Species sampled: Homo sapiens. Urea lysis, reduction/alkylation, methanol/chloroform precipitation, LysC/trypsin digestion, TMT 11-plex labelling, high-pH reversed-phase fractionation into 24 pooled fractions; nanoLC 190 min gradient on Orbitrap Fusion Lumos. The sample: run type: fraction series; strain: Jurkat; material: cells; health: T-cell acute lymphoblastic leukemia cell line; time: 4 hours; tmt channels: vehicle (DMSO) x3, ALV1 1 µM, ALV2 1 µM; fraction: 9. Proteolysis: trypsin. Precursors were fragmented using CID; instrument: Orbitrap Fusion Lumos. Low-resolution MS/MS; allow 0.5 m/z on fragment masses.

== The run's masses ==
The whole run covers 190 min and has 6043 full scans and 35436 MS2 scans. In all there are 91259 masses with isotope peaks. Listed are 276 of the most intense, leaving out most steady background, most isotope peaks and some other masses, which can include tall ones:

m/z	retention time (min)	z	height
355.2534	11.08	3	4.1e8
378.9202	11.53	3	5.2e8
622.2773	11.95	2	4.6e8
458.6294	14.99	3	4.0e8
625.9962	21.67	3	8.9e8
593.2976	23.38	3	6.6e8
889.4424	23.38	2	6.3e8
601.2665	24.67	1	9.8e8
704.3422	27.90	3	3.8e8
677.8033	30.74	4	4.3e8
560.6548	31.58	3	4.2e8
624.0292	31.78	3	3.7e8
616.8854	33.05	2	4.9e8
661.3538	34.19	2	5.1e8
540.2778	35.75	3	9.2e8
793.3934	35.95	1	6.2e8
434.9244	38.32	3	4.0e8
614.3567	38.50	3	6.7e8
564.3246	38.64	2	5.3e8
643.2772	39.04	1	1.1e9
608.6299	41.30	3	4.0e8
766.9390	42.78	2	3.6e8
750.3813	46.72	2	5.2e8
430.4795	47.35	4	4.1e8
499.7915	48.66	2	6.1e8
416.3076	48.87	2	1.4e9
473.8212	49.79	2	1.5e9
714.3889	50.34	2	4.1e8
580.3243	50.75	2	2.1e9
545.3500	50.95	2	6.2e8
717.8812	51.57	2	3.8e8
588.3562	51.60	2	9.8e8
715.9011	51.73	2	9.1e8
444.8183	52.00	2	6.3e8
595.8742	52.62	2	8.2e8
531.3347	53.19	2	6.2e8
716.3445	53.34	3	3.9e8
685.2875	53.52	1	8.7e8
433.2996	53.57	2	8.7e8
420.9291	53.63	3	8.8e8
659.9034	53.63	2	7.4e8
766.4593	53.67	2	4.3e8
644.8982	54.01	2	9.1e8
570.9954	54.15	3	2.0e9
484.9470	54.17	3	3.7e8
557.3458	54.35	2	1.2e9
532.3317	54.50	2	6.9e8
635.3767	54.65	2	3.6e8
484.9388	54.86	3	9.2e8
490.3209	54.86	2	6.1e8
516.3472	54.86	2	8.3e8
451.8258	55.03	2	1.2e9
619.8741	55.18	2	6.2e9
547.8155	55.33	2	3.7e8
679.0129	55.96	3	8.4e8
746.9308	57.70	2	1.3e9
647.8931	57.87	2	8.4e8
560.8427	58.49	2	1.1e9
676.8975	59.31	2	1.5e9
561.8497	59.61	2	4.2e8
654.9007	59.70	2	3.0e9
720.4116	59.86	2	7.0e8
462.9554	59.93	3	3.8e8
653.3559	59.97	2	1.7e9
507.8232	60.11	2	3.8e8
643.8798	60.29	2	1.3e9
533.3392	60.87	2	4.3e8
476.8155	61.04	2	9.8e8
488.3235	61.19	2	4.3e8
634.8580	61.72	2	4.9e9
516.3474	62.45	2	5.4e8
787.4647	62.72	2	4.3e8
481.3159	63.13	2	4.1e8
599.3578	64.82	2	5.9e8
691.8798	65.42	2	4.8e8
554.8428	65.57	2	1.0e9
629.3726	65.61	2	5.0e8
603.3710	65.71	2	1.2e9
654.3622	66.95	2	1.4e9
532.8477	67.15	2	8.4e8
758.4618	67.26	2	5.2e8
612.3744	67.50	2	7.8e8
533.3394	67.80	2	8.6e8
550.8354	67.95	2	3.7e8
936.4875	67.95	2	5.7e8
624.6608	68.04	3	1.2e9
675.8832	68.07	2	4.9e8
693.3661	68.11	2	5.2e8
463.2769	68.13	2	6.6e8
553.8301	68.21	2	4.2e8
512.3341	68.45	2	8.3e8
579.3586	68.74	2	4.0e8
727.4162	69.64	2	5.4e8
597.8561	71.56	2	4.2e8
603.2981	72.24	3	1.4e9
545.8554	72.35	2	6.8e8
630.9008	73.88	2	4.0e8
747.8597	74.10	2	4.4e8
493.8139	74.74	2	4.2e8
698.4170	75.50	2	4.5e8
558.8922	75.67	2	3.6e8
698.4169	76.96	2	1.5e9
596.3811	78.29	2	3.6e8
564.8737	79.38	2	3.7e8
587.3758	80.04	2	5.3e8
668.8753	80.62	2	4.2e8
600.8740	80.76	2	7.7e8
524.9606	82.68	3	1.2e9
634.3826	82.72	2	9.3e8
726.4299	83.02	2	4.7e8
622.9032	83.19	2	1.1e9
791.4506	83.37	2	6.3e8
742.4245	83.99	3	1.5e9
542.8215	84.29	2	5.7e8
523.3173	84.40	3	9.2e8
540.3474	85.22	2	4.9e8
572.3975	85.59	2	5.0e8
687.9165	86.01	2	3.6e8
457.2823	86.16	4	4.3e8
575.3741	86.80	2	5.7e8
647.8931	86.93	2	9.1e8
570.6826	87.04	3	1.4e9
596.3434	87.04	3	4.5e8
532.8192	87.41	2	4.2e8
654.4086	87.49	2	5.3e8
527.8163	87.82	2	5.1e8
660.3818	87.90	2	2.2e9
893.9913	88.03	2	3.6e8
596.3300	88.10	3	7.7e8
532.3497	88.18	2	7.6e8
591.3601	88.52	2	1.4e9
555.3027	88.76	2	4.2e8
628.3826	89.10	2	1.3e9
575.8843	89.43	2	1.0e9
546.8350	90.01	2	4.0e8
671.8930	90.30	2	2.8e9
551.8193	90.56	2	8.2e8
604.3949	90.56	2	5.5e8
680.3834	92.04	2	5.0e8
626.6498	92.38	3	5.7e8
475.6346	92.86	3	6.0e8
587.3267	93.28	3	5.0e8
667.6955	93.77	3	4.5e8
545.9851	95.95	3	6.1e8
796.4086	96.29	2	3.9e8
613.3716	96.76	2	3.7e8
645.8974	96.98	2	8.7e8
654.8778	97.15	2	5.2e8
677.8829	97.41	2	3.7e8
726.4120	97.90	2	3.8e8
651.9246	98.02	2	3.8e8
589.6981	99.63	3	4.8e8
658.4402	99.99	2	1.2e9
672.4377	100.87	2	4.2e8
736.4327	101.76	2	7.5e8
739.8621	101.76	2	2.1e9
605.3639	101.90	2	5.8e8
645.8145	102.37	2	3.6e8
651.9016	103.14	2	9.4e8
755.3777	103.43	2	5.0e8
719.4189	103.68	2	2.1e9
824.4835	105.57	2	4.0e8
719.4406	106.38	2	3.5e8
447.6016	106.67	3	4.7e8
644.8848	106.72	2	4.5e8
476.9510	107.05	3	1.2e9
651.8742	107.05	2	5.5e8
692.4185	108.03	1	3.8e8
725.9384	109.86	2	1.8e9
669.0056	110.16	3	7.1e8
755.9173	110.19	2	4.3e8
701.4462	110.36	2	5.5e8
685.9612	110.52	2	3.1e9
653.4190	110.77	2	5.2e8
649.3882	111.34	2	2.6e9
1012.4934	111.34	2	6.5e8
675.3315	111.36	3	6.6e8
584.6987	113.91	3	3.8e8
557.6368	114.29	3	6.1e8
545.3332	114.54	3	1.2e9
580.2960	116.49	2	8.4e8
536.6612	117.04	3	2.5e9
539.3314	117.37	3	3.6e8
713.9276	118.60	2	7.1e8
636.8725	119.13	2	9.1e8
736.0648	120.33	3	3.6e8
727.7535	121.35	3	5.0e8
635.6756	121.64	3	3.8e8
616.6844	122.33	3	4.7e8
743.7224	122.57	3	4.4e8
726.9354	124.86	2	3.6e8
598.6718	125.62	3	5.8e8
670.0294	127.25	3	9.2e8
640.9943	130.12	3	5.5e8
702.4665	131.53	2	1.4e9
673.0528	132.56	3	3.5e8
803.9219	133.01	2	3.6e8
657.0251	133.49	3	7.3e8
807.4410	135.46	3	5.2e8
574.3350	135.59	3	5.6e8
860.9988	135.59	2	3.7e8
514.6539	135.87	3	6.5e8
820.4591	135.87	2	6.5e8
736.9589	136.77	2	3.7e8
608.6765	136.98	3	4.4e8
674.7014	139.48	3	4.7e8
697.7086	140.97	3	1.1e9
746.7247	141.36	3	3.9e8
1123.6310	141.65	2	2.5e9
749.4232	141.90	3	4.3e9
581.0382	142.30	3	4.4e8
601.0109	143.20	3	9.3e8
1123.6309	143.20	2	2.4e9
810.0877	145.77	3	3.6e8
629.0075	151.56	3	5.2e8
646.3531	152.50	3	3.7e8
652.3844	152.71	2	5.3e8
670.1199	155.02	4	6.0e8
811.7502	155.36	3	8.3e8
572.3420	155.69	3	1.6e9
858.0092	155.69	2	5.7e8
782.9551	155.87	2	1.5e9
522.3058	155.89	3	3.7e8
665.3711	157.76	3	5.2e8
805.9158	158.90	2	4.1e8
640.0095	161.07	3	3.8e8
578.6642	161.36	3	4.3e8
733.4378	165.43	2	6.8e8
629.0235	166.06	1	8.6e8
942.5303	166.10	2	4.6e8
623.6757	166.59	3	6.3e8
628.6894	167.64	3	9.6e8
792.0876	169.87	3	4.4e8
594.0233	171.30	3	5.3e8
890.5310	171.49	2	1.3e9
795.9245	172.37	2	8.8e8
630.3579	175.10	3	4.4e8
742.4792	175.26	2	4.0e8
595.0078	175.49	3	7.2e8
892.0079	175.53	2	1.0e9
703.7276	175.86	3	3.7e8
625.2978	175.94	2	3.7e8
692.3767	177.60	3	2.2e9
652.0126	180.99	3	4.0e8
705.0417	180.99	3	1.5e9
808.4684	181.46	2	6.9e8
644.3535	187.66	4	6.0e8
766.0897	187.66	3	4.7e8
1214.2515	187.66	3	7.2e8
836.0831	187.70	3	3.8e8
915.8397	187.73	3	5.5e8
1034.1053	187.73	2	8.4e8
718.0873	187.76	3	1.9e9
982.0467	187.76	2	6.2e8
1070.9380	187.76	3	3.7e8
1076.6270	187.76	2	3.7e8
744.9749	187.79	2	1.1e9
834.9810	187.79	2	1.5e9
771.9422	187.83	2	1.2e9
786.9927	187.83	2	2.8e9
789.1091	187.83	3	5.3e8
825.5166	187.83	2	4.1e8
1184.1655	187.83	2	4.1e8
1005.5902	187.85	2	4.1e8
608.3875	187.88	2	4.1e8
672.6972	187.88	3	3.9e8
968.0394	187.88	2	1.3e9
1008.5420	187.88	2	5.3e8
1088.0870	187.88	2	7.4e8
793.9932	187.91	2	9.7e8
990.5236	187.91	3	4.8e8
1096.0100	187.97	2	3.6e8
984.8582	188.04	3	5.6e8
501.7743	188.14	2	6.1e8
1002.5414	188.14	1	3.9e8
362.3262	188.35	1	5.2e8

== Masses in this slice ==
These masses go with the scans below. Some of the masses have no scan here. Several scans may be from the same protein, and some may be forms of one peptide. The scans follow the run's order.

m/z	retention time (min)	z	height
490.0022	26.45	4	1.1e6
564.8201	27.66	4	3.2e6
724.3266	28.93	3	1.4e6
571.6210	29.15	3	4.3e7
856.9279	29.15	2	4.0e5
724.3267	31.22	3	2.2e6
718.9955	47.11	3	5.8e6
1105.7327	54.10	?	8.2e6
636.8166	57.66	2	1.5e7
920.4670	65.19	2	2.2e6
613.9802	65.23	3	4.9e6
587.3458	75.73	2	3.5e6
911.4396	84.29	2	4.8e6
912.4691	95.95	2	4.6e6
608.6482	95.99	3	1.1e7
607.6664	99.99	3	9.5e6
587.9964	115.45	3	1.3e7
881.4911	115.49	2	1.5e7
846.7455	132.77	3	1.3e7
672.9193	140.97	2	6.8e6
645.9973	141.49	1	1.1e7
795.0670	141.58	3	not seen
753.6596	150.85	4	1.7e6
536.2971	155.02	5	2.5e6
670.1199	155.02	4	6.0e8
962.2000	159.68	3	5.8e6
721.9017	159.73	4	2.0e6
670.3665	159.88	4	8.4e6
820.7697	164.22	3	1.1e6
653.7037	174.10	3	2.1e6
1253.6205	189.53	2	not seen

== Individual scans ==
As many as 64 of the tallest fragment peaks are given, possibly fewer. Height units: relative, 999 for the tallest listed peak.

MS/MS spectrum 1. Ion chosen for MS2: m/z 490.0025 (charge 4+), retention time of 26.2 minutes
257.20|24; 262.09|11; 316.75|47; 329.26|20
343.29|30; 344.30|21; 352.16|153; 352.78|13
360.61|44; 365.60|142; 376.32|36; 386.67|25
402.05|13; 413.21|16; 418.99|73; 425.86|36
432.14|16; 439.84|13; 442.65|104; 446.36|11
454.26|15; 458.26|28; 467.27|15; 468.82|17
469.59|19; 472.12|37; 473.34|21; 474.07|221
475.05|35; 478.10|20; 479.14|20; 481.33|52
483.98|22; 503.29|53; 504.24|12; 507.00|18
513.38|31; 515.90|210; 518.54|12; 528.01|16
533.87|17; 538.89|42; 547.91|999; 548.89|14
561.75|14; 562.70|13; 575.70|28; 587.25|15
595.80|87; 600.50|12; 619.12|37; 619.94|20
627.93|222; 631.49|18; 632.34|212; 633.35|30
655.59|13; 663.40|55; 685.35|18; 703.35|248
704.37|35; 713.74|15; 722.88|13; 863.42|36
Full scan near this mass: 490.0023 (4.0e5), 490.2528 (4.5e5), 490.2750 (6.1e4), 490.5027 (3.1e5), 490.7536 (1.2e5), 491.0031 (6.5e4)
Marked peaks: y1 +K[TMT6plex] at 376.32; y2 +H at 513.38; y2^2 at 257.20; y5^2 +HSL at 425.86; y7^2 +PM[Oxidation] at 547.91; y7^3 at 365.60; y8^2 +C[Carbamidomethyl] at 627.93; y9^2 +A at 663.40; y9^3 at 442.65; b1 +[TMT6plex]-L at 343.29; b2 +C[Carbamidomethyl] at 503.29; b3 +E at 632.34; b4 +A at 703.35; b4^2 at 352.16; b5 +C[Carbamidomethyl] at 863.42; b2 M+1 at 504.24; b3 M+1 at 633.35; b4 M+1 at 704.37
Sequence: [TMT6plex]-LC[Carbamidomethyl]EAC[Carbamidomethyl]PM[Oxidation]HSLHK[TMT6plex]
Assignment confidence: 99%
Source protein: TBC1 domain family member 4 (TBC1D4, O60343)

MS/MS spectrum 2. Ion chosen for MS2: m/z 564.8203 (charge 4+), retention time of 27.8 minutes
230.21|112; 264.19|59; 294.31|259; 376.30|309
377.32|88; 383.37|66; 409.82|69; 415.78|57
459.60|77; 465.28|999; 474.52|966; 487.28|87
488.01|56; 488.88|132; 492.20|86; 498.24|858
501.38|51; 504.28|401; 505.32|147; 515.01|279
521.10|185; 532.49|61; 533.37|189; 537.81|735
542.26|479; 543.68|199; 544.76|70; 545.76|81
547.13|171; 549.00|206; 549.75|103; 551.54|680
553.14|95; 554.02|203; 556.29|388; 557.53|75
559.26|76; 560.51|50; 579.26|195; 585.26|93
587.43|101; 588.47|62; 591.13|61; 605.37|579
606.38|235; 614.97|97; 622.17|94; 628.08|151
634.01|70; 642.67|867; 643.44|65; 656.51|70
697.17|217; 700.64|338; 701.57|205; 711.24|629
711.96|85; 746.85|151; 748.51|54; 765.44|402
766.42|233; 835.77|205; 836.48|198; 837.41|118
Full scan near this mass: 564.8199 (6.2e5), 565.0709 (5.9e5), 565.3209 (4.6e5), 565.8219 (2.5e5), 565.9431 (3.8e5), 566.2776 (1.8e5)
Marked peaks: y1 +K[TMT6plex] at 376.30; y2 +Q at 504.28; y3 +T at 605.37; y4 +C[Carbamidomethyl] at 765.44; y4^2 at 383.37; y5 +A at 836.48; y9^2 at 614.97; y13^2 at 835.77; b1 +[TMT6plex]-K[TMT6plex] at 587.43; b1^2 at 294.31; b4^2 +PNM at 465.28; b5^2 +V at 515.01; b8^2 +TPG at 642.67; b9^2 +H at 711.24; b9^3 at 474.52; b10^3 +A at 498.24; a2 at 656.51; y1 M+1 at 377.32; y2 M+1 at 505.32; y3 M+1 at 606.38; y4 M+1 at 766.42; y5 M+1 at 837.41
Sequence: [TMT6plex]-K[TMT6plex]PNMVTPGHAC[Carbamidomethyl]TQK[TMT6plex]
Assignment confidence: 99%
Source protein: Fructose-bisphosphate aldolase A (ALDOA, P04075)

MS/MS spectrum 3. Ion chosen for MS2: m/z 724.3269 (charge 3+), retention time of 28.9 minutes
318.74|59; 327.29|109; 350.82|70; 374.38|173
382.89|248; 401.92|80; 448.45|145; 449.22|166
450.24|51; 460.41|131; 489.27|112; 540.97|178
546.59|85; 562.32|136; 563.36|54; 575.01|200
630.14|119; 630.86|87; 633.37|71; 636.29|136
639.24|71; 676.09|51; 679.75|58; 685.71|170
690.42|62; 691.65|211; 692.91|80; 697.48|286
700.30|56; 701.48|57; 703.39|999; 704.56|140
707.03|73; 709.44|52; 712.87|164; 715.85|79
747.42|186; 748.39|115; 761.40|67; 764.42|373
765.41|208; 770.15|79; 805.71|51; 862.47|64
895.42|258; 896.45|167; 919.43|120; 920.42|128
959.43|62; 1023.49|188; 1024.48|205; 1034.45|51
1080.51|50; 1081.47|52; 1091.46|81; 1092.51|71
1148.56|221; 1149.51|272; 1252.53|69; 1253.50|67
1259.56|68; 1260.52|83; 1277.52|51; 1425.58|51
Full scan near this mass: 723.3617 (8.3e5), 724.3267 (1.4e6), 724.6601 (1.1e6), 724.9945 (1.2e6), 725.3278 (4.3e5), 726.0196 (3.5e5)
Marked peaks: y4 at 449.22; y5 +L at 562.32; y6 +A at 633.37; y7 +G at 690.42; y8 +G at 747.42; y8^2 at 374.38; y9 +D at 862.47; y10 +G at 919.43; y10^2 at 460.41; y11 +D at 1034.45; y12 +G at 1091.46; y12^2 at 546.59; y13 +G at 1148.56; y13^2 at 575.01; b2 +[TMT6plex]-MQ at 489.27; b3 +M[Oxidation] at 636.29; b4 +Q at 764.42; b5 +M at 895.42; b5^2 at 448.45; b6 +Q at 1023.49; b7 +G at 1080.51; b7^2 at 540.97; b9 +GD at 1252.53; b11^2 +GD at 712.87; b18^3 at 685.71; y14-NH3 at 1259.56; y4 M+1 at 450.24; y5 M+1 at 563.36; y8 M+1 at 748.39; b4 M+1 at 765.41; b5 M+1 at 896.45; y12 M+1 at 1092.51; b9 M+1 at 1253.50
Sequence: [TMT6plex]-MQM[Oxidation]QMQGGDGDGGALGHHV
Assignment confidence: 80%
Other candidates: [TMT6plex]-M[Oxidation]QMQMQGGDGDGGALGHHV (prob. 20%)
These differ only in where the modification sits.
Source protein: Septin-2 (SEPTIN2, Q15019)

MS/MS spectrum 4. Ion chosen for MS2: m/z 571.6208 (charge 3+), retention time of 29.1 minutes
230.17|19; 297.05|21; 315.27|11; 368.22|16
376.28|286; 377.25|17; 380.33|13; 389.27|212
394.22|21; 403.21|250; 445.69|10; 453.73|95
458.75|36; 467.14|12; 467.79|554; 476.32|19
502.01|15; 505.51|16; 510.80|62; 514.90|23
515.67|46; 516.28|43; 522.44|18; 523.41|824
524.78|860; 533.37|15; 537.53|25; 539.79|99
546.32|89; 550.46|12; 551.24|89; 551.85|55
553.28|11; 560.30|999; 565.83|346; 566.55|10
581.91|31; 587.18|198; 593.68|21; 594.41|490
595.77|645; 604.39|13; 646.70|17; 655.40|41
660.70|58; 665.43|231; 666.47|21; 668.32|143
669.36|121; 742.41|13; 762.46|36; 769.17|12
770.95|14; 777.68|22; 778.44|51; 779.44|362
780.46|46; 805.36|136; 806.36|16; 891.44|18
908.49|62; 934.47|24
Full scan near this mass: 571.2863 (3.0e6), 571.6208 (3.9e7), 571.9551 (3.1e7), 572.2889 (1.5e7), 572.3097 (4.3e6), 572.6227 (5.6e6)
Marked peaks: y1 +K[TMT6plex] at 376.28; y3 +AF at 594.41; y4 +A at 665.43; y5 +N at 779.44; y6 +E at 908.49; b3 +[TMT6plex]-YC[Carbamidomethyl]D at 668.32; b4 +H at 805.36; b4^2 at 403.21; b5 +E at 934.47; b5^2 at 467.79; b6^2 +N at 524.78; b7^2 +A at 560.30; b8^2 +A at 595.77; y5-NH3 at 762.46; b5-H2O^2 at 458.75; b7-H2O^2 at 551.24; y2 or y7^2 at 523.41; b8-H2O^2 or b8-NH3^2 at 587.18; precursor-H2O^3 at 565.83; y1 M+1 at 377.25; y4 M+1 at 666.47; y5 M+1 at 780.46; b4 M+1 at 806.36
Sequence: [TMT6plex]-YC[Carbamidomethyl]DHENAAFK[TMT6plex]
Assignment confidence: 99%
Source protein: Torsin-1A-interacting protein 1 (TOR1AIP1, Q5JTV8) (or a close relative)

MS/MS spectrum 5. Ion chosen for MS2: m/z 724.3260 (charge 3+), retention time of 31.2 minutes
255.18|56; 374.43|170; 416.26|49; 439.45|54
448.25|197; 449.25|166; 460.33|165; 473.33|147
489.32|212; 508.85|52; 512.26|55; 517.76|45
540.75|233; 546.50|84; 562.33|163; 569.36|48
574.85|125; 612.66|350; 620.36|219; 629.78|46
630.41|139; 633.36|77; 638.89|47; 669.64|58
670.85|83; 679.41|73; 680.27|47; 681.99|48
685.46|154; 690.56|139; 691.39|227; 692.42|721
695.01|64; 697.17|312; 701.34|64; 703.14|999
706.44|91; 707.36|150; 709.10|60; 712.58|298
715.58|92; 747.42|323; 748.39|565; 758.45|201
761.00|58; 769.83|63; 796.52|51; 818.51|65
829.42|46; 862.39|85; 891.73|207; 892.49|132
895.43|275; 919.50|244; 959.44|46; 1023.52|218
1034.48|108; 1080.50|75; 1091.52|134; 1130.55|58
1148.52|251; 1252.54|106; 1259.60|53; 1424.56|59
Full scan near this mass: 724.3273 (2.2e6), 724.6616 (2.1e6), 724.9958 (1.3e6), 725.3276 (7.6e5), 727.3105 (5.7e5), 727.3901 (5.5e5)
Marked peaks: y2 +HV at 255.18; y4 +GH at 449.25; y5 +L at 562.33; y6 +A at 633.36; y7 +G at 690.56; y8 +G at 747.42; y8^2 at 374.43; y9 +D at 862.39; y10 +G at 919.50; y10^2 at 460.33; y11 +D at 1034.48; y11^2 at 517.76; y12 +G at 1091.52; y12^2 at 546.50; y13 +G at 1148.52; y13^2 at 574.85; y14^2 +Q at 638.89; y15^2 +M[Oxidation] at 712.58; b2 +[TMT6plex]-MQ at 489.32; b3 +M at 620.36; b4 +Q at 748.39; b5 +M[Oxidation] at 895.43; b5^2 at 448.25; b6 +Q at 1023.52; b7 +G at 1080.50; b7^2 at 540.75; b9 +GD at 1252.54; b11 +GD at 1424.56; b13^2 +GG at 769.83; b18^3 at 685.46; y11-H2O^2 at 508.85; y13-H2O at 1130.55; y14-NH3 at 1259.60; y14-H2O^2 at 629.78; b13-H2O^2 at 761.00; b14-H2O^2 at 796.52
Sequence: [TMT6plex]-MQMQM[Oxidation]QGGDGDGGALGHHV
Assignment confidence: 95%
Other candidates: [TMT6plex]-MQM[Oxidation]QMQGGDGDGGALGHHV (prob. 5%)
These differ only in where the modification sits.
Source protein: Septin-2 (SEPTIN2, Q15019)

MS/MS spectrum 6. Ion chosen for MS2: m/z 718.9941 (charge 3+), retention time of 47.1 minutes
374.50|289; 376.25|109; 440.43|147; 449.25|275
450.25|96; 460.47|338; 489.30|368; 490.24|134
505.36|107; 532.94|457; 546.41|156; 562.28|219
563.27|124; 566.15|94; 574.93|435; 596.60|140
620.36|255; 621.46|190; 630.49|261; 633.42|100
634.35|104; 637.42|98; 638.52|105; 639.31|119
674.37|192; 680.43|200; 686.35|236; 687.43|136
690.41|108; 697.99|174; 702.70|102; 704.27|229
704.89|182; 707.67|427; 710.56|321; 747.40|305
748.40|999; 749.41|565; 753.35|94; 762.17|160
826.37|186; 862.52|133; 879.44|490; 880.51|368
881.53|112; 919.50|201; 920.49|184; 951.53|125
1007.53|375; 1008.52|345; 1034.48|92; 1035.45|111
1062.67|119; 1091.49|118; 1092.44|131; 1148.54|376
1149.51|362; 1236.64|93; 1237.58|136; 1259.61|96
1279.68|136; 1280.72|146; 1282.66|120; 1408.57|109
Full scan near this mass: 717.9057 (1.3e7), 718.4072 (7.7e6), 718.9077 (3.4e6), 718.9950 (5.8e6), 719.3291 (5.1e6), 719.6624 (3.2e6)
Relative to scan 5, the neutral mass is about 16.00 Da lighter. Shared peaks include scan 5's y9, y10, y10^2, y11, y12, y12^2, y13 and y13^2. Shifted by that mass, divided by the ion's charge: that scan's b5 to 879.44, b6 to 1007.53, b7^2 to 532.94, b9 to 1236.64, b11 to 1408.57.
Marked peaks: y4 at 449.25; y5 +L at 562.28; y6 +A at 633.42; y7 +G at 690.41; y8 +G at 747.40; y9 +D at 862.52; y10 +G at 919.50; y10^2 at 460.47; y11 +D at 1034.48; y12 +G at 1091.49; y12^2 at 546.41; y13 +G at 1148.54; y13^2 at 574.93; y15^2 +MQ at 704.27; b2 +[TMT6plex]-MQ at 489.30; b3 +M at 620.36; b4 +Q at 748.40; b5 +M at 879.44; b6 +Q at 1007.53; b7^2 +G at 532.94; b9 +GD at 1236.64; b11 +GD at 1408.57; b13^2 +GG at 762.17; y14-NH3 at 1259.61; b10-H2O^2 or y14^2 at 638.52; y4 M+1 at 450.25; b2 M+1 at 490.24; b4 M+1 at 749.41
Sequence: [TMT6plex]-MQMQMQGGDGDGGALGHHV
Assignment confidence: 99%
Source protein: Septin-2 (SEPTIN2, Q15019)

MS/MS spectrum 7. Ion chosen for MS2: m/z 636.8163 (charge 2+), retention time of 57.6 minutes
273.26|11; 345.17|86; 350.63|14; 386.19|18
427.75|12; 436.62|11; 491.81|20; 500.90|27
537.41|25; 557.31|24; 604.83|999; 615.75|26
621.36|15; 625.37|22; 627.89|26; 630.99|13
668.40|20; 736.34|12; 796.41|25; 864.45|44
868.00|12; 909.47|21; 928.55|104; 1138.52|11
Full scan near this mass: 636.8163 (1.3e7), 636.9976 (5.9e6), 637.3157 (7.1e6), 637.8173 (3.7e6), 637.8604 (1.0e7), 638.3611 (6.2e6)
Marked peaks: y5 at 537.41; y8 +PFF at 928.55; b1 +[TMT6plex]-D at 345.17; b4 +PFF at 736.34; precursor-H2O^2 at 627.89
Sequence: [TMT6plex]-DPFFGGM[Oxidation]TR
Assignment confidence: 90%
Source protein: HCLS1-associated protein X-1 (HAX1, O00165)

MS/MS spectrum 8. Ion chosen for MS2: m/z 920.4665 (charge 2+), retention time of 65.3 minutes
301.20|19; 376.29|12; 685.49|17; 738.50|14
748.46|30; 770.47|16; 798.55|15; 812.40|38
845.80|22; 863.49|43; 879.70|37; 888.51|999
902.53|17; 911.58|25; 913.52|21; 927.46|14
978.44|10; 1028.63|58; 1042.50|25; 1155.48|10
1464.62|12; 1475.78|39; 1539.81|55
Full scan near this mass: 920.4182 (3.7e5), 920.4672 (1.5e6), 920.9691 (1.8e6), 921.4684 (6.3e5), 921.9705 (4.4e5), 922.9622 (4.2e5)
Marked peaks: y1 +K[TMT6plex] at 376.29; y4 +C[Carbamidomethyl]M[Oxidation]E at 812.40; y5 +D at 927.46; y6 +D at 1042.50; y11 at 1539.81; b1 +[TMT6plex]-A at 301.20; b5 at 685.49; b6 +I at 798.55; b7 +D at 913.52; b8 +D at 1028.63; b11 +C[Carbamidomethyl]M[Oxidation]E at 1464.62; precursor-H2O^2 at 911.58
Sequence: [TMT6plex]-APSSLIDDC[Carbamidomethyl]M[Oxidation]EK[TMT6plex]
Assignment confidence: 99%
Source protein: TBC1 domain family member 4 (TBC1D4, O60343)

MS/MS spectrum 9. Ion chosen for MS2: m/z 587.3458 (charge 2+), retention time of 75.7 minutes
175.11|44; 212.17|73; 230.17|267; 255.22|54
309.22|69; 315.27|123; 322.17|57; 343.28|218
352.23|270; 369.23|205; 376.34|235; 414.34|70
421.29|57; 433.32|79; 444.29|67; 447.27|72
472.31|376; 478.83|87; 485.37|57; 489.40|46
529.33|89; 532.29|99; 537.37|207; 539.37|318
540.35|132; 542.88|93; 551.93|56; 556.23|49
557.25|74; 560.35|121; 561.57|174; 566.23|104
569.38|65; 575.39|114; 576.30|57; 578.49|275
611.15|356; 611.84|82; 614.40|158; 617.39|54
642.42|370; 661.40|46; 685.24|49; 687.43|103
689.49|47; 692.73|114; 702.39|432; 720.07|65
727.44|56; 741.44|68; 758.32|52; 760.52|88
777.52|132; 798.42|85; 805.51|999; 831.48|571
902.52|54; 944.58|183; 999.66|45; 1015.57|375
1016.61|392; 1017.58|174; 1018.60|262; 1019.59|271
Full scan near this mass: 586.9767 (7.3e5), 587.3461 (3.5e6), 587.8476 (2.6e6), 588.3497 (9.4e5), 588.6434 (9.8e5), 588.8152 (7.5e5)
Marked peaks: y1 +R at 175.11; y3 +PP at 369.23; y4 +Y at 532.29; y6 +GL at 702.39; y7 +E at 831.48; b1 +[TMT6plex]-I at 343.28; b2 +E at 472.31; b3 +G at 529.33; b4 +L at 642.42; b5 +Y at 805.51; b6 +P at 902.52; b7 +P at 999.66; y2-NH3 at 255.22; a1 at 315.27; a2 at 444.29; a4 at 614.40; a5 at 777.52; precursor-H2O^2 at 578.49
Sequence: [TMT6plex]-IEGLYPPR
Assignment confidence: 99%
Source protein: TBC1 domain family member 4 (TBC1D4, O60343)

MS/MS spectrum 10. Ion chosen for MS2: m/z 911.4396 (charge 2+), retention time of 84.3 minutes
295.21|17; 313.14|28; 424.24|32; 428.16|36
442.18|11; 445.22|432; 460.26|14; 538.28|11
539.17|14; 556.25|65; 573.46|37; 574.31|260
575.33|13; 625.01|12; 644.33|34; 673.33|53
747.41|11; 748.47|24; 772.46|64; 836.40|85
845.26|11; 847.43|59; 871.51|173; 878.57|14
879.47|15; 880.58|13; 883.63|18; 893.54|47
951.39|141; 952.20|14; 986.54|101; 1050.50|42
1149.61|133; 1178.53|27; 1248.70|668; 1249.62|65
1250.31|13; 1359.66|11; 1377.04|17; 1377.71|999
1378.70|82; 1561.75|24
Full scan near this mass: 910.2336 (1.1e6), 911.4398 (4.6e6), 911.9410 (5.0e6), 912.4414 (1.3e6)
Marked peaks: y4 at 445.22; y5 +E at 574.31; y6 +V at 673.33; y7 +Y at 836.40; y8 +D at 951.39; y9 +V at 1050.50; y10 +Q at 1178.53; b2 +[TMT6plex]-DD at 460.26; b3 +I at 573.46; b4 +A at 644.33; b5 +Q at 772.46; b6 +V at 871.51; b7 +D at 986.54; b8 +Y at 1149.61; b9 +V at 1248.70; b10 +E at 1377.71; b12 +PS at 1561.75; y4-NH3 at 428.16; y5-H2O at 556.25; b10-H2O at 1359.66; y5 M+1 at 575.33; y8 M+1 at 952.20; b10 M+1 at 1378.70
Sequence: [TMT6plex]-DDIAQVDYVEPSQN
Assignment confidence: 99%
Source protein: Transcription elongation factor SPT5 (SUPT5H, O00267)

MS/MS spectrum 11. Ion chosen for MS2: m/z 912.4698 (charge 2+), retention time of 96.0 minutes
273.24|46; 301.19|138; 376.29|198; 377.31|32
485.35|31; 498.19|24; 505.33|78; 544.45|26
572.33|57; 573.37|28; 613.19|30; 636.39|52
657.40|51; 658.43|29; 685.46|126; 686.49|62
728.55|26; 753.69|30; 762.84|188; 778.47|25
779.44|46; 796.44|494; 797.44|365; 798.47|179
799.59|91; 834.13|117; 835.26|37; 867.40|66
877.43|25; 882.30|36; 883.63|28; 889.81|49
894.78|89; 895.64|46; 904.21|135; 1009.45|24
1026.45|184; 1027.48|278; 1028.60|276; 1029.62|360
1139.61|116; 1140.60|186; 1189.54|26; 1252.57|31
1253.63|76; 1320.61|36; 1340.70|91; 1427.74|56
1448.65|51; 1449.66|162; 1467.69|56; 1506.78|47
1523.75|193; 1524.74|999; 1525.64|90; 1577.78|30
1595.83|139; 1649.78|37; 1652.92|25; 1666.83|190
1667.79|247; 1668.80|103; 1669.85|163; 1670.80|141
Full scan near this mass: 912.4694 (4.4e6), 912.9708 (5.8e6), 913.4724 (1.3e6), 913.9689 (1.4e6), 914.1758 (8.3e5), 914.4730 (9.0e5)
Against scan 8, this peptide measures about 15.99 Da lighter. The peaks in common include scan 8's b1, b5, b8 and y1. Shifted by that mass: that scan's b11 to 1448.65, y4 to 796.44, y6 to 1026.45, y11 to 1523.75.
Marked peaks: y1 +K[TMT6plex] at 376.29; y2 +E at 505.33; y3 +M at 636.39; y4 +C[Carbamidomethyl] at 796.44; y6 +DD at 1026.45; y7 +I at 1139.61; y8 +L at 1252.57; y11 +PSS at 1523.75; y11^2 at 762.84; b1 +[TMT6plex]-A at 301.19; b3 +PS at 485.35; b4 +S at 572.33; b5 +L at 685.46; b8 +IDD at 1028.60; b11 +C[Carbamidomethyl]ME at 1448.65; y4-H2O at 778.47; y4-NH3 at 779.44; y6-NH3 at 1009.45; y11-NH3 at 1506.78; a1 at 273.24; a4 at 544.45; a5 at 657.40; y1 M+1 at 377.31; b4 M+1 at 573.37; b5 M+1 at 686.49
Sequence: [TMT6plex]-APSSLIDDC[Carbamidomethyl]MEK[TMT6plex]
Assignment confidence: 99%
Source protein: TBC1 domain family member 4 (TBC1D4, O60343)

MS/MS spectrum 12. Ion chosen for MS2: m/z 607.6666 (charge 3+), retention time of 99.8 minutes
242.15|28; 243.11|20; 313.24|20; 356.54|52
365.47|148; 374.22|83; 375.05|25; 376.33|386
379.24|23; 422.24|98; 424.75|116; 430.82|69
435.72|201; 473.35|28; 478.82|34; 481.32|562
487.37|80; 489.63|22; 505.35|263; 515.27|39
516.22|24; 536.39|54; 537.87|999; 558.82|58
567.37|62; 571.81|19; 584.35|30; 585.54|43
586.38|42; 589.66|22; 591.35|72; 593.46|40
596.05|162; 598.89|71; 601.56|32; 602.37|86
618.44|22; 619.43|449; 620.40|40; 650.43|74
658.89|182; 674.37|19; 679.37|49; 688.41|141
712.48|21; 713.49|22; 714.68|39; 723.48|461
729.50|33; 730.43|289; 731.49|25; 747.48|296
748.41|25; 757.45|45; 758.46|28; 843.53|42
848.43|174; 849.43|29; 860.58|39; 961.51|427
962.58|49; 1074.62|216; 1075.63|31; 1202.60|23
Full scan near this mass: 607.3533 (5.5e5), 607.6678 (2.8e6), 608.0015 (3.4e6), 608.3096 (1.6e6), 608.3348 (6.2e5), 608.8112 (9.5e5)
Marked peaks: y1 +K[TMT6plex] at 376.33; y2 +E at 505.35; y3 +N at 619.43; y4 +Q at 747.48; y4^2 at 374.22; y5 +L at 860.58; y5^2 at 430.82; y7^2 +C[Carbamidomethyl]L at 567.37; b4 at 688.41; b5 +C[Carbamidomethyl] at 848.43; b5^2 at 424.75; b6 +L at 961.51; b6^2 at 481.32; b7 +L at 1074.62; b7^2 at 537.87; b8 +Q at 1202.60; b9^2 +N at 658.89; b10^2 +E at 723.48; y4-H2O at 729.50; y4-NH3 at 730.43; y5-NH3 at 843.53; y5-NH3^2 or y5-H2O^2 at 422.24; y3 M+1 at 620.40; y4-NH3 M+1 at 731.49; y4 M+1 at 748.41; b5 M+1 at 849.43; b6 M+1 at 962.58; b7 M+1 at 1075.63
Sequence: [TMT6plex]-EDTIC[Carbamidomethyl]LLQNEK[TMT6plex]
Assignment confidence: 99%
Source protein: Golgin subfamily A member 3 (GOLGA3, Q08378)

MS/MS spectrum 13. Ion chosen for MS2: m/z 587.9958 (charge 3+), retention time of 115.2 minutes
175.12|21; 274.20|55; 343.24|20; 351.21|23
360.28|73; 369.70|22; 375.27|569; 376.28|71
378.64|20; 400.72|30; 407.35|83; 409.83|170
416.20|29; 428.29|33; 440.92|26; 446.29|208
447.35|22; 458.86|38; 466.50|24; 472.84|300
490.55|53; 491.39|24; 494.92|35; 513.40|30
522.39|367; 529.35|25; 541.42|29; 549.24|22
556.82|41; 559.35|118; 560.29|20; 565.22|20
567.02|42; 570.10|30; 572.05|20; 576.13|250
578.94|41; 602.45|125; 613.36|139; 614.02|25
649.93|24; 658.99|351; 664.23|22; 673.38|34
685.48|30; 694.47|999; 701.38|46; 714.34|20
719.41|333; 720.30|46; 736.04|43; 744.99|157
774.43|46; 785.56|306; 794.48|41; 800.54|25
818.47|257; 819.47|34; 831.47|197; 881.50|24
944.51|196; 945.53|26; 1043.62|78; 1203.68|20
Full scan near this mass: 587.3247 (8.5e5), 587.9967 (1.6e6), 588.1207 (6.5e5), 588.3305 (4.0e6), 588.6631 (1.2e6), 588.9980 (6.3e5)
Marked peaks: y1 +R at 175.12; y2 +V at 274.20; y3 +T at 375.27; y4 +A at 446.29; y5 +I at 559.35; y6 +C[Carbamidomethyl] at 719.41; y6^2 at 360.28; y7 +V at 818.47; y7^2 at 409.83; y8^2 +I at 466.50; y9^2 +G at 494.92; b1 +[TMT6plex]-I at 343.24; b3 +GE at 529.35; b5 +GS at 673.38; b6 +T at 774.43; b7 +G at 831.47; b7^2 at 416.20; b8 +I at 944.51; b8^2 at 472.84; b9 +V at 1043.62; b9^2 at 522.39; b10 +C[Carbamidomethyl] at 1203.68; b10^2 at 602.45; b11^2 +I at 658.99; b12^2 +A at 694.47; b13^2 +T at 744.99; b14^2 +V at 794.48; y4-H2O at 428.29; y5-H2O at 541.42; b7-H2O^2 at 407.35; b9-H2O^2 at 513.40; b11-H2O^2 at 649.93; b12-H2O^2 at 685.48; b13-H2O^2 at 736.04; b14-H2O^2 at 785.56; y3 M+1 at 376.28; y4 M+1 at 447.35; y5 M+1 at 560.29; y6 M+1 at 720.30; y7 M+1 at 819.47; b8 M+1 at 945.53
Sequence: [TMT6plex]-IGEGSTGIVC[Carbamidomethyl]IATVR
Assignment confidence: 99%
Source protein: Serine/threonine-protein kinase PAK 4 (PAK4, O96013)

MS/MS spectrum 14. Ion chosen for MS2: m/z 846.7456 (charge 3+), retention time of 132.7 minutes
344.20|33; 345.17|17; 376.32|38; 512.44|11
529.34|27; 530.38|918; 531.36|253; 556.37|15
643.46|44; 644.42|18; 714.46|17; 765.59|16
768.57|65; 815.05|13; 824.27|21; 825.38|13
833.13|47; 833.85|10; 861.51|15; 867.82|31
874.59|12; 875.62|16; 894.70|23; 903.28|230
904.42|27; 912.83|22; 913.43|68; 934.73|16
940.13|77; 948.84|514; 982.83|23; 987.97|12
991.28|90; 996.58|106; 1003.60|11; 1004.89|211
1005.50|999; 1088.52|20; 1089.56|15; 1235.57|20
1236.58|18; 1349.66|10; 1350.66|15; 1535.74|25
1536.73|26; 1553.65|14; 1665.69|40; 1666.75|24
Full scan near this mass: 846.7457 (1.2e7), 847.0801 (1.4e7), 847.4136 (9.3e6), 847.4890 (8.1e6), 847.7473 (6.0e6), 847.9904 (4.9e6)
Marked peaks: y1 +K[TMT6plex] at 376.32; y3 +PG at 530.38; y4 +I at 643.46; y7 +EC[Carbamidomethyl]A at 1003.60; b1 +[TMT6plex]-N at 344.20; b8 at 1088.52; b9 +M[Oxidation] at 1235.57; b10 +N at 1349.66; b11 +W at 1535.74; b11^2 at 768.57; b12^2 +E at 833.13; b14^2 +C[Carbamidomethyl]A at 948.84; b15^2 +I at 1004.89; y3 M+1 at 531.36; y4 M+1 at 644.42; b8 M+1 at 1089.56; b9 M+1 at 1236.58; b11 M+1 at 1536.73
Sequence: [TMT6plex]-NPDGTM[Oxidation]NLM[Oxidation]NWEC[Carbamidomethyl]AIPGK[TMT6plex]
Assignment confidence: 99%
Source protein: SUMO-conjugating enzyme UBC9 (UBE2I, P63279)

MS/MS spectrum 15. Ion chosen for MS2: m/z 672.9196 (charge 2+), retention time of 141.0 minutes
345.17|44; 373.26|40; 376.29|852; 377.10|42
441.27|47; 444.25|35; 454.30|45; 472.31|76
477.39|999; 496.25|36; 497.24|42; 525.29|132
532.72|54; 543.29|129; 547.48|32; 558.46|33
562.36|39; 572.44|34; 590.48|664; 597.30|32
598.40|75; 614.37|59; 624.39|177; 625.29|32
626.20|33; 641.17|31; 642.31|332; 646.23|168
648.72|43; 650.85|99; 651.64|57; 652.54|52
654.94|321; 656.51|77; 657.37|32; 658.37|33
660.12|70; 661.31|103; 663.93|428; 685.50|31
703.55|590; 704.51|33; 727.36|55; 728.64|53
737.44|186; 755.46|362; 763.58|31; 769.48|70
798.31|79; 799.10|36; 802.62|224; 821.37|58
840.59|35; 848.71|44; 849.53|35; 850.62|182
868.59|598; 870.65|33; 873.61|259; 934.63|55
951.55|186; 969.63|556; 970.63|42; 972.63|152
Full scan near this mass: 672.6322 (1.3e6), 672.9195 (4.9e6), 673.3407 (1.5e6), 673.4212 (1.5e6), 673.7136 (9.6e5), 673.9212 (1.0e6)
Marked peaks: nothing assigned
Sequence: unassigned

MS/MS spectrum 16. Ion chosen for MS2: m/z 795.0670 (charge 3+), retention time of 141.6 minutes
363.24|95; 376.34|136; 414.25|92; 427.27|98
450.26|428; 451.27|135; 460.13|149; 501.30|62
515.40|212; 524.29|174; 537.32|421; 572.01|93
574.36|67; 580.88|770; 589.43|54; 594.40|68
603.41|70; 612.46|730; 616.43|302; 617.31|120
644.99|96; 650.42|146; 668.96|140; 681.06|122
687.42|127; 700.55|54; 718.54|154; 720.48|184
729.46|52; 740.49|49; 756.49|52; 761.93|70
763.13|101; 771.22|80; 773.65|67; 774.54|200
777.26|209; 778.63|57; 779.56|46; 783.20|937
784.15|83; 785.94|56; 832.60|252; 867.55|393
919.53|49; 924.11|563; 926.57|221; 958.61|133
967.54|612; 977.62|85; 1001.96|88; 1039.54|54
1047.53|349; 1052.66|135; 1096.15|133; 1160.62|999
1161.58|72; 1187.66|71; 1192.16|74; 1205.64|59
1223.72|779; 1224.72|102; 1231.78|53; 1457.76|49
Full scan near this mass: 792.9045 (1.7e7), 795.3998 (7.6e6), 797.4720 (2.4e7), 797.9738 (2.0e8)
Marked peaks: y3 +TSR at 363.24; y4 +S at 450.26; y5 +S at 537.32; y6 +L at 650.42; y8 +EF at 926.57; y9 +L at 1039.54; y11 +PS at 1223.72; y11^2 at 612.46; y12^2 +L at 668.96; b4 at 718.54; b5 +N at 832.60; b6 +S at 919.53; b7 +Q at 1047.53; b7^2 at 524.29; b8 +L at 1160.62; b8^2 at 580.88; b11 +PSL at 1457.76; b11^2 at 729.46; b13^2 +EF at 867.55; b14^2 +L at 924.11; b15^2 +S at 967.54; y11-H2O at 1205.64; y11-H2O^2 at 603.41; b4-H2O at 700.55; b11-H2O^2 at 720.48; b15-H2O^2 at 958.61; b17-H2O^2 at 1052.66; b18-H2O^2 at 1096.15; a3 at 589.43; y4 M+1 at 451.27; b8 M+1 at 1161.58; y11 M+1 at 1224.72
Sequence: [TMT6plex]-EEETNSQLPSLEFLSSTSR
Assignment confidence: 99%
Source protein: Zinc finger and BTB domain-containing protein 3 (ZBTB3, Q9H5J0)

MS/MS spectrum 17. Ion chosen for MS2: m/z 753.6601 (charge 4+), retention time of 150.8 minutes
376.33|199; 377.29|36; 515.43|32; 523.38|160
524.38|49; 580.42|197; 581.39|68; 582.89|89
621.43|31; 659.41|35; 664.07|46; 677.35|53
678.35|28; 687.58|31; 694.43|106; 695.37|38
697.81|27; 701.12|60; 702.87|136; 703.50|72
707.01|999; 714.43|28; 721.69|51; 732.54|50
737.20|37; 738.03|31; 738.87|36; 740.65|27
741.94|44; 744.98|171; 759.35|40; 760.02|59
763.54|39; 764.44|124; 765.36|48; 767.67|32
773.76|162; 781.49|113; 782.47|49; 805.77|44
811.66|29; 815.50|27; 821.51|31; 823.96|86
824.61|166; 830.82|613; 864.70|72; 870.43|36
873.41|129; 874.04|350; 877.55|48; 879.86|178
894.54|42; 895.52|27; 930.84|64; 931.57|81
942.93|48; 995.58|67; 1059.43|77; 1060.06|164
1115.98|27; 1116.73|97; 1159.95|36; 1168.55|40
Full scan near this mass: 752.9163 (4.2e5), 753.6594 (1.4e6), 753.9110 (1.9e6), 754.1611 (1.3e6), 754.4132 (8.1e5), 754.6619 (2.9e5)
Marked peaks: y1 +K[TMT6plex] at 376.33; y2 +F at 523.38; y3 +G at 580.42; y4 +N at 694.43; y5 +S at 781.49; y6 +L at 894.54; b5 at 732.54; b9^2 at 702.87; b11^2 +LE at 823.96; b12^2 +V at 873.41; y5-H2O at 763.54; y5-NH3 at 764.44; y6-NH3 at 877.55; b5-H2O at 714.43; y1 M+1 at 377.29; y2 M+1 at 524.38; y3 M+1 at 581.39; y4 M+1 at 695.37; y5-NH3 M+1 at 765.36; y5 M+1 at 782.47; y6 M+1 at 895.52
Sequence: [TMT6plex]-ATQDSDTVK[TMT6plex]LEVDQELSNGFK[TMT6plex]
Assignment confidence: 99%
Source protein: Torsin-1A-interacting protein 1 (TOR1AIP1, Q5JTV8)

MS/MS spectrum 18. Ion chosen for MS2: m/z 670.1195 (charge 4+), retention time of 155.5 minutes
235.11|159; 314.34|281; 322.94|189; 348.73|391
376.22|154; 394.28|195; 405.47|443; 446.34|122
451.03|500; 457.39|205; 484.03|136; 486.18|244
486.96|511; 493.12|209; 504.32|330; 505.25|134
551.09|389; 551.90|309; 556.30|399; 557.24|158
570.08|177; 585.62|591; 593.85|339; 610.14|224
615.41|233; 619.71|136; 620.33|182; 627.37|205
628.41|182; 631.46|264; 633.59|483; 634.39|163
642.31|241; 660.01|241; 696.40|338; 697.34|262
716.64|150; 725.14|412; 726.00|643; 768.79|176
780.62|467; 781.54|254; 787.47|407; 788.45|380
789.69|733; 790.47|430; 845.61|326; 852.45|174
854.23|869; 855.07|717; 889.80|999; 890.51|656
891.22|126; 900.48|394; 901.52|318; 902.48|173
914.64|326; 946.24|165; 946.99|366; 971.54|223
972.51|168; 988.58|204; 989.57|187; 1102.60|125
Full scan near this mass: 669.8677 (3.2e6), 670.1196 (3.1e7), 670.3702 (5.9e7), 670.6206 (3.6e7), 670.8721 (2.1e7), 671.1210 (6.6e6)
Marked peaks: y1 +K[TMT6plex] at 376.22; y2 +Q at 504.32; y4 +FE at 780.62; y6 +HA at 988.58; y10^2 at 725.14; y11^2 +E at 789.69; y12^2 +E at 854.23; y13^2 +A at 889.80; y14^2 +L at 946.24; b3 +[TMT6plex]-LVN at 556.30; b4 +A at 627.37; b5 +C[Carbamidomethyl] at 787.47; b6 +L at 900.48; b7 +A at 971.54; b13^2 at 845.61; b9^2 or y3-H2O at 615.41; y3 or b15^3 at 633.59; y2 M+1 at 505.25; b3 M+1 at 557.24; y4 M+1 at 781.54; b7 M+1 at 972.51
Sequence: [TMT6plex]-LVNAC[Carbamidomethyl]LAEELPHIHAFEQK[TMT6plex]
Assignment confidence: 99%
Source protein: BolA-like protein 2 (BOLA2, Q9H3K6)

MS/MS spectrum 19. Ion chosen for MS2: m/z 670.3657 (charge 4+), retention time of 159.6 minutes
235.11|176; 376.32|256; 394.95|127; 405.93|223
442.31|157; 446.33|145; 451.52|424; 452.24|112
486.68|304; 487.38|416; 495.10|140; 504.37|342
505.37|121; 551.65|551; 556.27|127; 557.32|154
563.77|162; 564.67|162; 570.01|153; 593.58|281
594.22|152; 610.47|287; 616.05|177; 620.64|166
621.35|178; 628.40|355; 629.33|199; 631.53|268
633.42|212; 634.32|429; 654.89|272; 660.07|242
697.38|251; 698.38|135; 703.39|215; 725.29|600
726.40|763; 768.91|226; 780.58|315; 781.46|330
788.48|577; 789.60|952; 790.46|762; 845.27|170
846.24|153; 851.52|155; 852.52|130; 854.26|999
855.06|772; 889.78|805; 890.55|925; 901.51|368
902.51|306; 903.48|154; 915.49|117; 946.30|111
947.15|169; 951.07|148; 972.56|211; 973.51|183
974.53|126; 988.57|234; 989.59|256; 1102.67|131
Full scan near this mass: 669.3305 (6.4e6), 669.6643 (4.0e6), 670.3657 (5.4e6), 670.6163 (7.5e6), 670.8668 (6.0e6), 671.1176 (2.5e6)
Compared with scan 18, the neutral mass is about 0.98 Da heavier. Shared peaks include that scan's y1, y2, y6, y10^2, y12^2, y13^2 and y14^2.
Marked peaks: y1 +K[TMT6plex] at 376.32; y2 +Q at 504.37; y3 +E at 633.42; y5 +AF at 851.52; y6 +H at 988.57; y10^2 at 725.29; y12^2 +EE at 854.26; y12^3 at 570.01; y13^2 +A at 889.78; y14^2 +L at 946.30; b2 +[TMT6plex]-LV at 442.31; b3 +N[Deamidated] at 557.32; b4 +A at 628.40; b5 +C[Carbamidomethyl] at 788.48; b6 +L at 901.51; b7 +A at 972.56; b9^2 +EE at 616.05; y4 or b12-H2O^2 at 780.58; y11^2 or b12^2 at 789.60; y2 M+1 at 505.37
Sequence: [TMT6plex]-LVN[Deamidated]AC[Carbamidomethyl]LAEELPHIHAFEQK[TMT6plex]
Assignment confidence: 95%
Source protein: BolA-like protein 2 (BOLA2, Q9H3K6)

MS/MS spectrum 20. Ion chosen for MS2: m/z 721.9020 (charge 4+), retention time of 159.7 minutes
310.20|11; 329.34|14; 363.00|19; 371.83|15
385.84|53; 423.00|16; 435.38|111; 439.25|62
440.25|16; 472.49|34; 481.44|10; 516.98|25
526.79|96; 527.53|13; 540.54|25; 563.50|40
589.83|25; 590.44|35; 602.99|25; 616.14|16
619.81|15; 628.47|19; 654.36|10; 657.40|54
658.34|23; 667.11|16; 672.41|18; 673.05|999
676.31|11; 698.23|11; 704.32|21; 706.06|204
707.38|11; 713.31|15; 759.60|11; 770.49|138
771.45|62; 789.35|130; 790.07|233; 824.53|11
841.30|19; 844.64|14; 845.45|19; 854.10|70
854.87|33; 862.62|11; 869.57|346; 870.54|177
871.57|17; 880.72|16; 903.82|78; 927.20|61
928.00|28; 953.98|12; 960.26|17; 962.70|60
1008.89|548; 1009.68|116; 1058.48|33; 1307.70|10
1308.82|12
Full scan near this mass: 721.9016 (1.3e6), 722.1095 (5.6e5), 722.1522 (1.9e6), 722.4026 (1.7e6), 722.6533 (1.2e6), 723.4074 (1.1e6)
Marked peaks: y8^2 at 563.50; y12^2 at 789.35; y12^3 at 526.79; y13^2 +E at 854.10; y14^2 +V at 903.82; y14^3 at 602.99; y16^2 +PI at 1008.89; y16^3 at 673.05; y17^2 +V at 1058.48; y17^3 at 706.06; b4 at 657.40; b5 +I at 770.49; b6 +V at 869.57; b6^2 at 435.38; y2-NH3 at 472.49; b4 M+1 at 658.34; b5 M+1 at 771.45; b6 M+1 at 870.54
Sequence: [TMT6plex]-QQNGIVPIVEPEILPDGDHDLK[TMT6plex]
Assignment confidence: 90%
Source protein: Fructose-bisphosphate aldolase A (ALDOA, P04075) (or a close relative)

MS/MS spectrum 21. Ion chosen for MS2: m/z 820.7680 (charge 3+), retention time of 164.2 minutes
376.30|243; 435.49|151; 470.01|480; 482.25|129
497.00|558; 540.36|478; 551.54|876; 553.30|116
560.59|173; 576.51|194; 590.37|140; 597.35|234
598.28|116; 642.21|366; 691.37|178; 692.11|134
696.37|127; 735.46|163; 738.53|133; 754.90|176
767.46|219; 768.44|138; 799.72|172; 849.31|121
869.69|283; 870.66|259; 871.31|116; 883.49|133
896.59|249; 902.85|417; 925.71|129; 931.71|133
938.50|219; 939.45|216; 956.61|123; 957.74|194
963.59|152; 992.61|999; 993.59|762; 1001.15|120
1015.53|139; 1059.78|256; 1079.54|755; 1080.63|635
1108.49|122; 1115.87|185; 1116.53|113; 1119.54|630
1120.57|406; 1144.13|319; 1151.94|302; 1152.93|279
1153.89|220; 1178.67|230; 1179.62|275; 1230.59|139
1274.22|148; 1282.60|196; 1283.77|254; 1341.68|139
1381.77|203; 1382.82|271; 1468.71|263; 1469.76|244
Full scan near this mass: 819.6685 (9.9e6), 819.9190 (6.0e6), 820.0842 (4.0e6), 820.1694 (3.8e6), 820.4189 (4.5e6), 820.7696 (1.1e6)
Marked peaks: y4 at 482.25; y5 +D at 597.35; y6 +V at 696.37; y7 +A at 767.46; y9 +PQ at 992.61; y9^2 at 497.00; y10 +S at 1079.54; y10^2 at 540.36; y11 +V at 1178.67; y12 +Y at 1341.68; y19^2 at 1059.78; b3 +[TMT6plex]-LPL at 553.30; b5 +AN at 738.53; b7 +MS at 956.61; b8 +Y at 1119.54; b9 +Y at 1282.60; b10 +V at 1381.77; b10^2 at 691.37; b11 +S at 1468.71; b7-H2O at 938.50; y5 M+1 at 598.28; y7 M+1 at 768.44; y9 M+1 at 993.59; y10 M+1 at 1080.63; b8 M+1 at 1120.57; b11 M+1 at 1469.76
Sequence: [TMT6plex]-LPLANMSYYVSPQAVDAVHR
Assignment confidence: 99%
Source protein: Intraflagellar transport protein 140 homolog (IFT140, Q96RY7)

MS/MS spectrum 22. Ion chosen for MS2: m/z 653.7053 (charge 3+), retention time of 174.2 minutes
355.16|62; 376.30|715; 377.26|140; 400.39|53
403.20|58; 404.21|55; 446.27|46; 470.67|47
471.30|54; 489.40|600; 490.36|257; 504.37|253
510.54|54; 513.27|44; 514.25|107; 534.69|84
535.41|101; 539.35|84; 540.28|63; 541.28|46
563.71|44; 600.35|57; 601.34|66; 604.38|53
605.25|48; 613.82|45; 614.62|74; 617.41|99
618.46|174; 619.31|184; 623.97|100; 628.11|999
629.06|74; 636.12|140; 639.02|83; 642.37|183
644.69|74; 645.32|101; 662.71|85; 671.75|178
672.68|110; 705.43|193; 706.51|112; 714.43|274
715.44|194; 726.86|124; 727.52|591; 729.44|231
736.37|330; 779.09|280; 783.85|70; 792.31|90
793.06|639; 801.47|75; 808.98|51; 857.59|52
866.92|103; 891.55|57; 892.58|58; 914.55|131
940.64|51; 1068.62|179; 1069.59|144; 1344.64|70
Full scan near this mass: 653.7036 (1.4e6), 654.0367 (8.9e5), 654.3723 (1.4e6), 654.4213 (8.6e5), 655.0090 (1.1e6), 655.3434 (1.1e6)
Marked peaks: y1 +K[TMT6plex] at 376.30; y2 +L at 489.40; y3 +Q[Deamidated] at 618.46; y4 +S at 705.43; y5 +W at 891.55; y5^2 at 446.27; y6^2 +Q at 510.54; b2 +[TMT6plex]-GI at 400.39; b5 +SLN at 714.43; b7 +PE at 940.64; b8 +Q at 1068.62; b8^2 at 534.69; b9^2 +W at 628.11; b11^2 +SQ[Deamidated] at 736.37; b12^2 +L at 792.31; y3-NH3 at 601.34; b11-H2O^2 at 726.86; y1 M+1 at 377.26; y2 M+1 at 490.36; y4 M+1 at 706.51; b8 M+1 at 1069.59
Sequence: [TMT6plex]-GISLNPEQWSQ[Deamidated]LK[TMT6plex]
Assignment confidence: 98%
Source protein: Activated RNA polymerase II transcriptional coactivator p15 (SUB1, P53999)

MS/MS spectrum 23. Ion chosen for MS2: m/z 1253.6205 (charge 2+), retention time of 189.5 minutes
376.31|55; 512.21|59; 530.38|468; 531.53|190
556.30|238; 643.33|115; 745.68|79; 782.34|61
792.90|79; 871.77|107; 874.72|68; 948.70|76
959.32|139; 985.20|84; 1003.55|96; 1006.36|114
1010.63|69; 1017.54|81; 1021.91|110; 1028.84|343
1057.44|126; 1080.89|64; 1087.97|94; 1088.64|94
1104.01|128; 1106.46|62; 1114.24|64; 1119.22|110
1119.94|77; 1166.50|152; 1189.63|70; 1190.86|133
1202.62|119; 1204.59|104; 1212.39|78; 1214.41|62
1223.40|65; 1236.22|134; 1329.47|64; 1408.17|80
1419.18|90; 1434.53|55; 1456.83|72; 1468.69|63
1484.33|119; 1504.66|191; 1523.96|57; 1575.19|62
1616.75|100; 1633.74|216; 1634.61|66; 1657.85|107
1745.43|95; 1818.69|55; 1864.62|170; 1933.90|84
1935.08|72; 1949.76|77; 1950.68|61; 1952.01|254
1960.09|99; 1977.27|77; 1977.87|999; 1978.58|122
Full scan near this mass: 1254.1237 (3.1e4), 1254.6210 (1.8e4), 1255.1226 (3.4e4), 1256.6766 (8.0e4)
Against scan 14, the neutral mass is about 31.99 Da lighter. Recurring here: scan 14's y1, y3, y4 and y7.
Marked peaks: y1 +K[TMT6plex] at 376.31; y3 +PG at 530.38; y4 +I at 643.33; y7 +EC[Carbamidomethyl]A at 1003.55; y8 +W at 1189.63; y10 +MN at 1434.53; b3 +[TMT6plex]-NPD at 556.30; b7 at 959.32; y3-H2O at 512.21; y15-NH3 at 1933.90; y3 M+1 at 531.53; y15-NH3 M+1 at 1935.08
Sequence: [TMT6plex]-NPDGTMNLMNWEC[Carbamidomethyl]AIPGK[TMT6plex]
Assignment confidence: 99%
Source protein: SUMO-conjugating enzyme UBC9 (UBE2I, P63279)

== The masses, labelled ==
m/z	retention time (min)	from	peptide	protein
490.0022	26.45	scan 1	[TMT6plex]-LC[Carbamidomethyl]EAC[Carbamidomethyl]PM[Oxidation]HSLHK[TMT6plex]	TBC1D4
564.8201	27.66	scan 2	[TMT6plex]-K[TMT6plex]PNMVTPGHAC[Carbamidomethyl]TQK[TMT6plex]	ALDOA
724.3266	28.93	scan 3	[TMT6plex]-MQM[Oxidation]QMQGGDGDGGALGHHV (site uncertain)	SEPTIN2
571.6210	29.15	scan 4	[TMT6plex]-YC[Carbamidomethyl]DHENAAFK[TMT6plex]	TOR1AIP1 (or a close relative)
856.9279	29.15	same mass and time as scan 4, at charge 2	[TMT6plex]-YC[Carbamidomethyl]DHENAAFK[TMT6plex]	TOR1AIP1 (or a close relative)
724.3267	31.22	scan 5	[TMT6plex]-MQMQM[Oxidation]QGGDGDGGALGHHV (site uncertain)	SEPTIN2
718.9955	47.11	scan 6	[TMT6plex]-MQMQMQGGDGDGGALGHHV	SEPTIN2
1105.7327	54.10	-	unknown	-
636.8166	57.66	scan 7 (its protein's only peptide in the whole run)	[TMT6plex]-DPFFGGM[Oxidation]TR	HAX1 (rests on one peptide)
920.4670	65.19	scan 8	[TMT6plex]-APSSLIDDC[Carbamidomethyl]M[Oxidation]EK[TMT6plex]	TBC1D4
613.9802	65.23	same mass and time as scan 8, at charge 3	[TMT6plex]-APSSLIDDC[Carbamidomethyl]M[Oxidation]EK[TMT6plex]	TBC1D4
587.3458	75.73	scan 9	[TMT6plex]-IEGLYPPR	TBC1D4
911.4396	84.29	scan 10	[TMT6plex]-DDIAQVDYVEPSQN	SUPT5H
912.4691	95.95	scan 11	[TMT6plex]-APSSLIDDC[Carbamidomethyl]MEK[TMT6plex]	TBC1D4
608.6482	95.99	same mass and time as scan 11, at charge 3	[TMT6plex]-APSSLIDDC[Carbamidomethyl]MEK[TMT6plex]	TBC1D4
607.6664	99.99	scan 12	[TMT6plex]-EDTIC[Carbamidomethyl]LLQNEK[TMT6plex]	GOLGA3
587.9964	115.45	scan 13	[TMT6plex]-IGEGSTGIVC[Carbamidomethyl]IATVR	PAK4
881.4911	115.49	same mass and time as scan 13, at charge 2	[TMT6plex]-IGEGSTGIVC[Carbamidomethyl]IATVR	PAK4
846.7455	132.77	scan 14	[TMT6plex]-NPDGTM[Oxidation]NLM[Oxidation]NWEC[Carbamidomethyl]AIPGK[TMT6plex]	UBE2I
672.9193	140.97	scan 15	unknown	-
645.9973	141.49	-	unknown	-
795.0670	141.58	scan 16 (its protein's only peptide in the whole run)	[TMT6plex]-EEETNSQLPSLEFLSSTSR	ZBTB3 (rests on one peptide)
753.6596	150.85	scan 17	[TMT6plex]-ATQDSDTVK[TMT6plex]LEVDQELSNGFK[TMT6plex]	TOR1AIP1
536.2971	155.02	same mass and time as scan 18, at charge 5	[TMT6plex]-LVNAC[Carbamidomethyl]LAEELPHIHAFEQK[TMT6plex]	BOLA2
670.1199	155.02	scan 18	[TMT6plex]-LVNAC[Carbamidomethyl]LAEELPHIHAFEQK[TMT6plex]	BOLA2
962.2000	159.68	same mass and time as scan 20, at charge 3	[TMT6plex]-QQNGIVPIVEPEILPDGDHDLK[TMT6plex]	ALDOA (or a close relative)
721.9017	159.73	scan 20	[TMT6plex]-QQNGIVPIVEPEILPDGDHDLK[TMT6plex]	ALDOA (or a close relative)
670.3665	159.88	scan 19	[TMT6plex]-LVN[Deamidated]AC[Carbamidomethyl]LAEELPHIHAFEQK[TMT6plex]	BOLA2
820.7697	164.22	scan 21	[TMT6plex]-LPLANMSYYVSPQAVDAVHR	IFT140
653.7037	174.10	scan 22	[TMT6plex]-GISLNPEQWSQ[Deamidated]LK[TMT6plex]	SUB1
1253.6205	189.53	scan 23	[TMT6plex]-NPDGTMNLMNWEC[Carbamidomethyl]AIPGK[TMT6plex]	UBE2I

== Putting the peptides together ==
- Scans 1, 8, 9 and 11: 3 peptides of TBC1 domain family member 4 (TBC1D4, O60343). These scans cover residues 217-228, 452-463 and 468-475 of its 1298 residues.
- Scans 2 and 20: 2 peptides of Fructose-bisphosphate aldolase A (ALDOA, P04075). These scans cover residues 179-200 and 230-243 of its 364 residues. 1 of the peptides could also come from a close relative.
- Scans 4 and 17: 2 peptides of Torsin-1A-interacting protein 1 (TOR1AIP1, Q5JTV8). These scans cover residues 450-470 and 495-504 of its 583 residues. 1 of the peptides could also come from a close relative.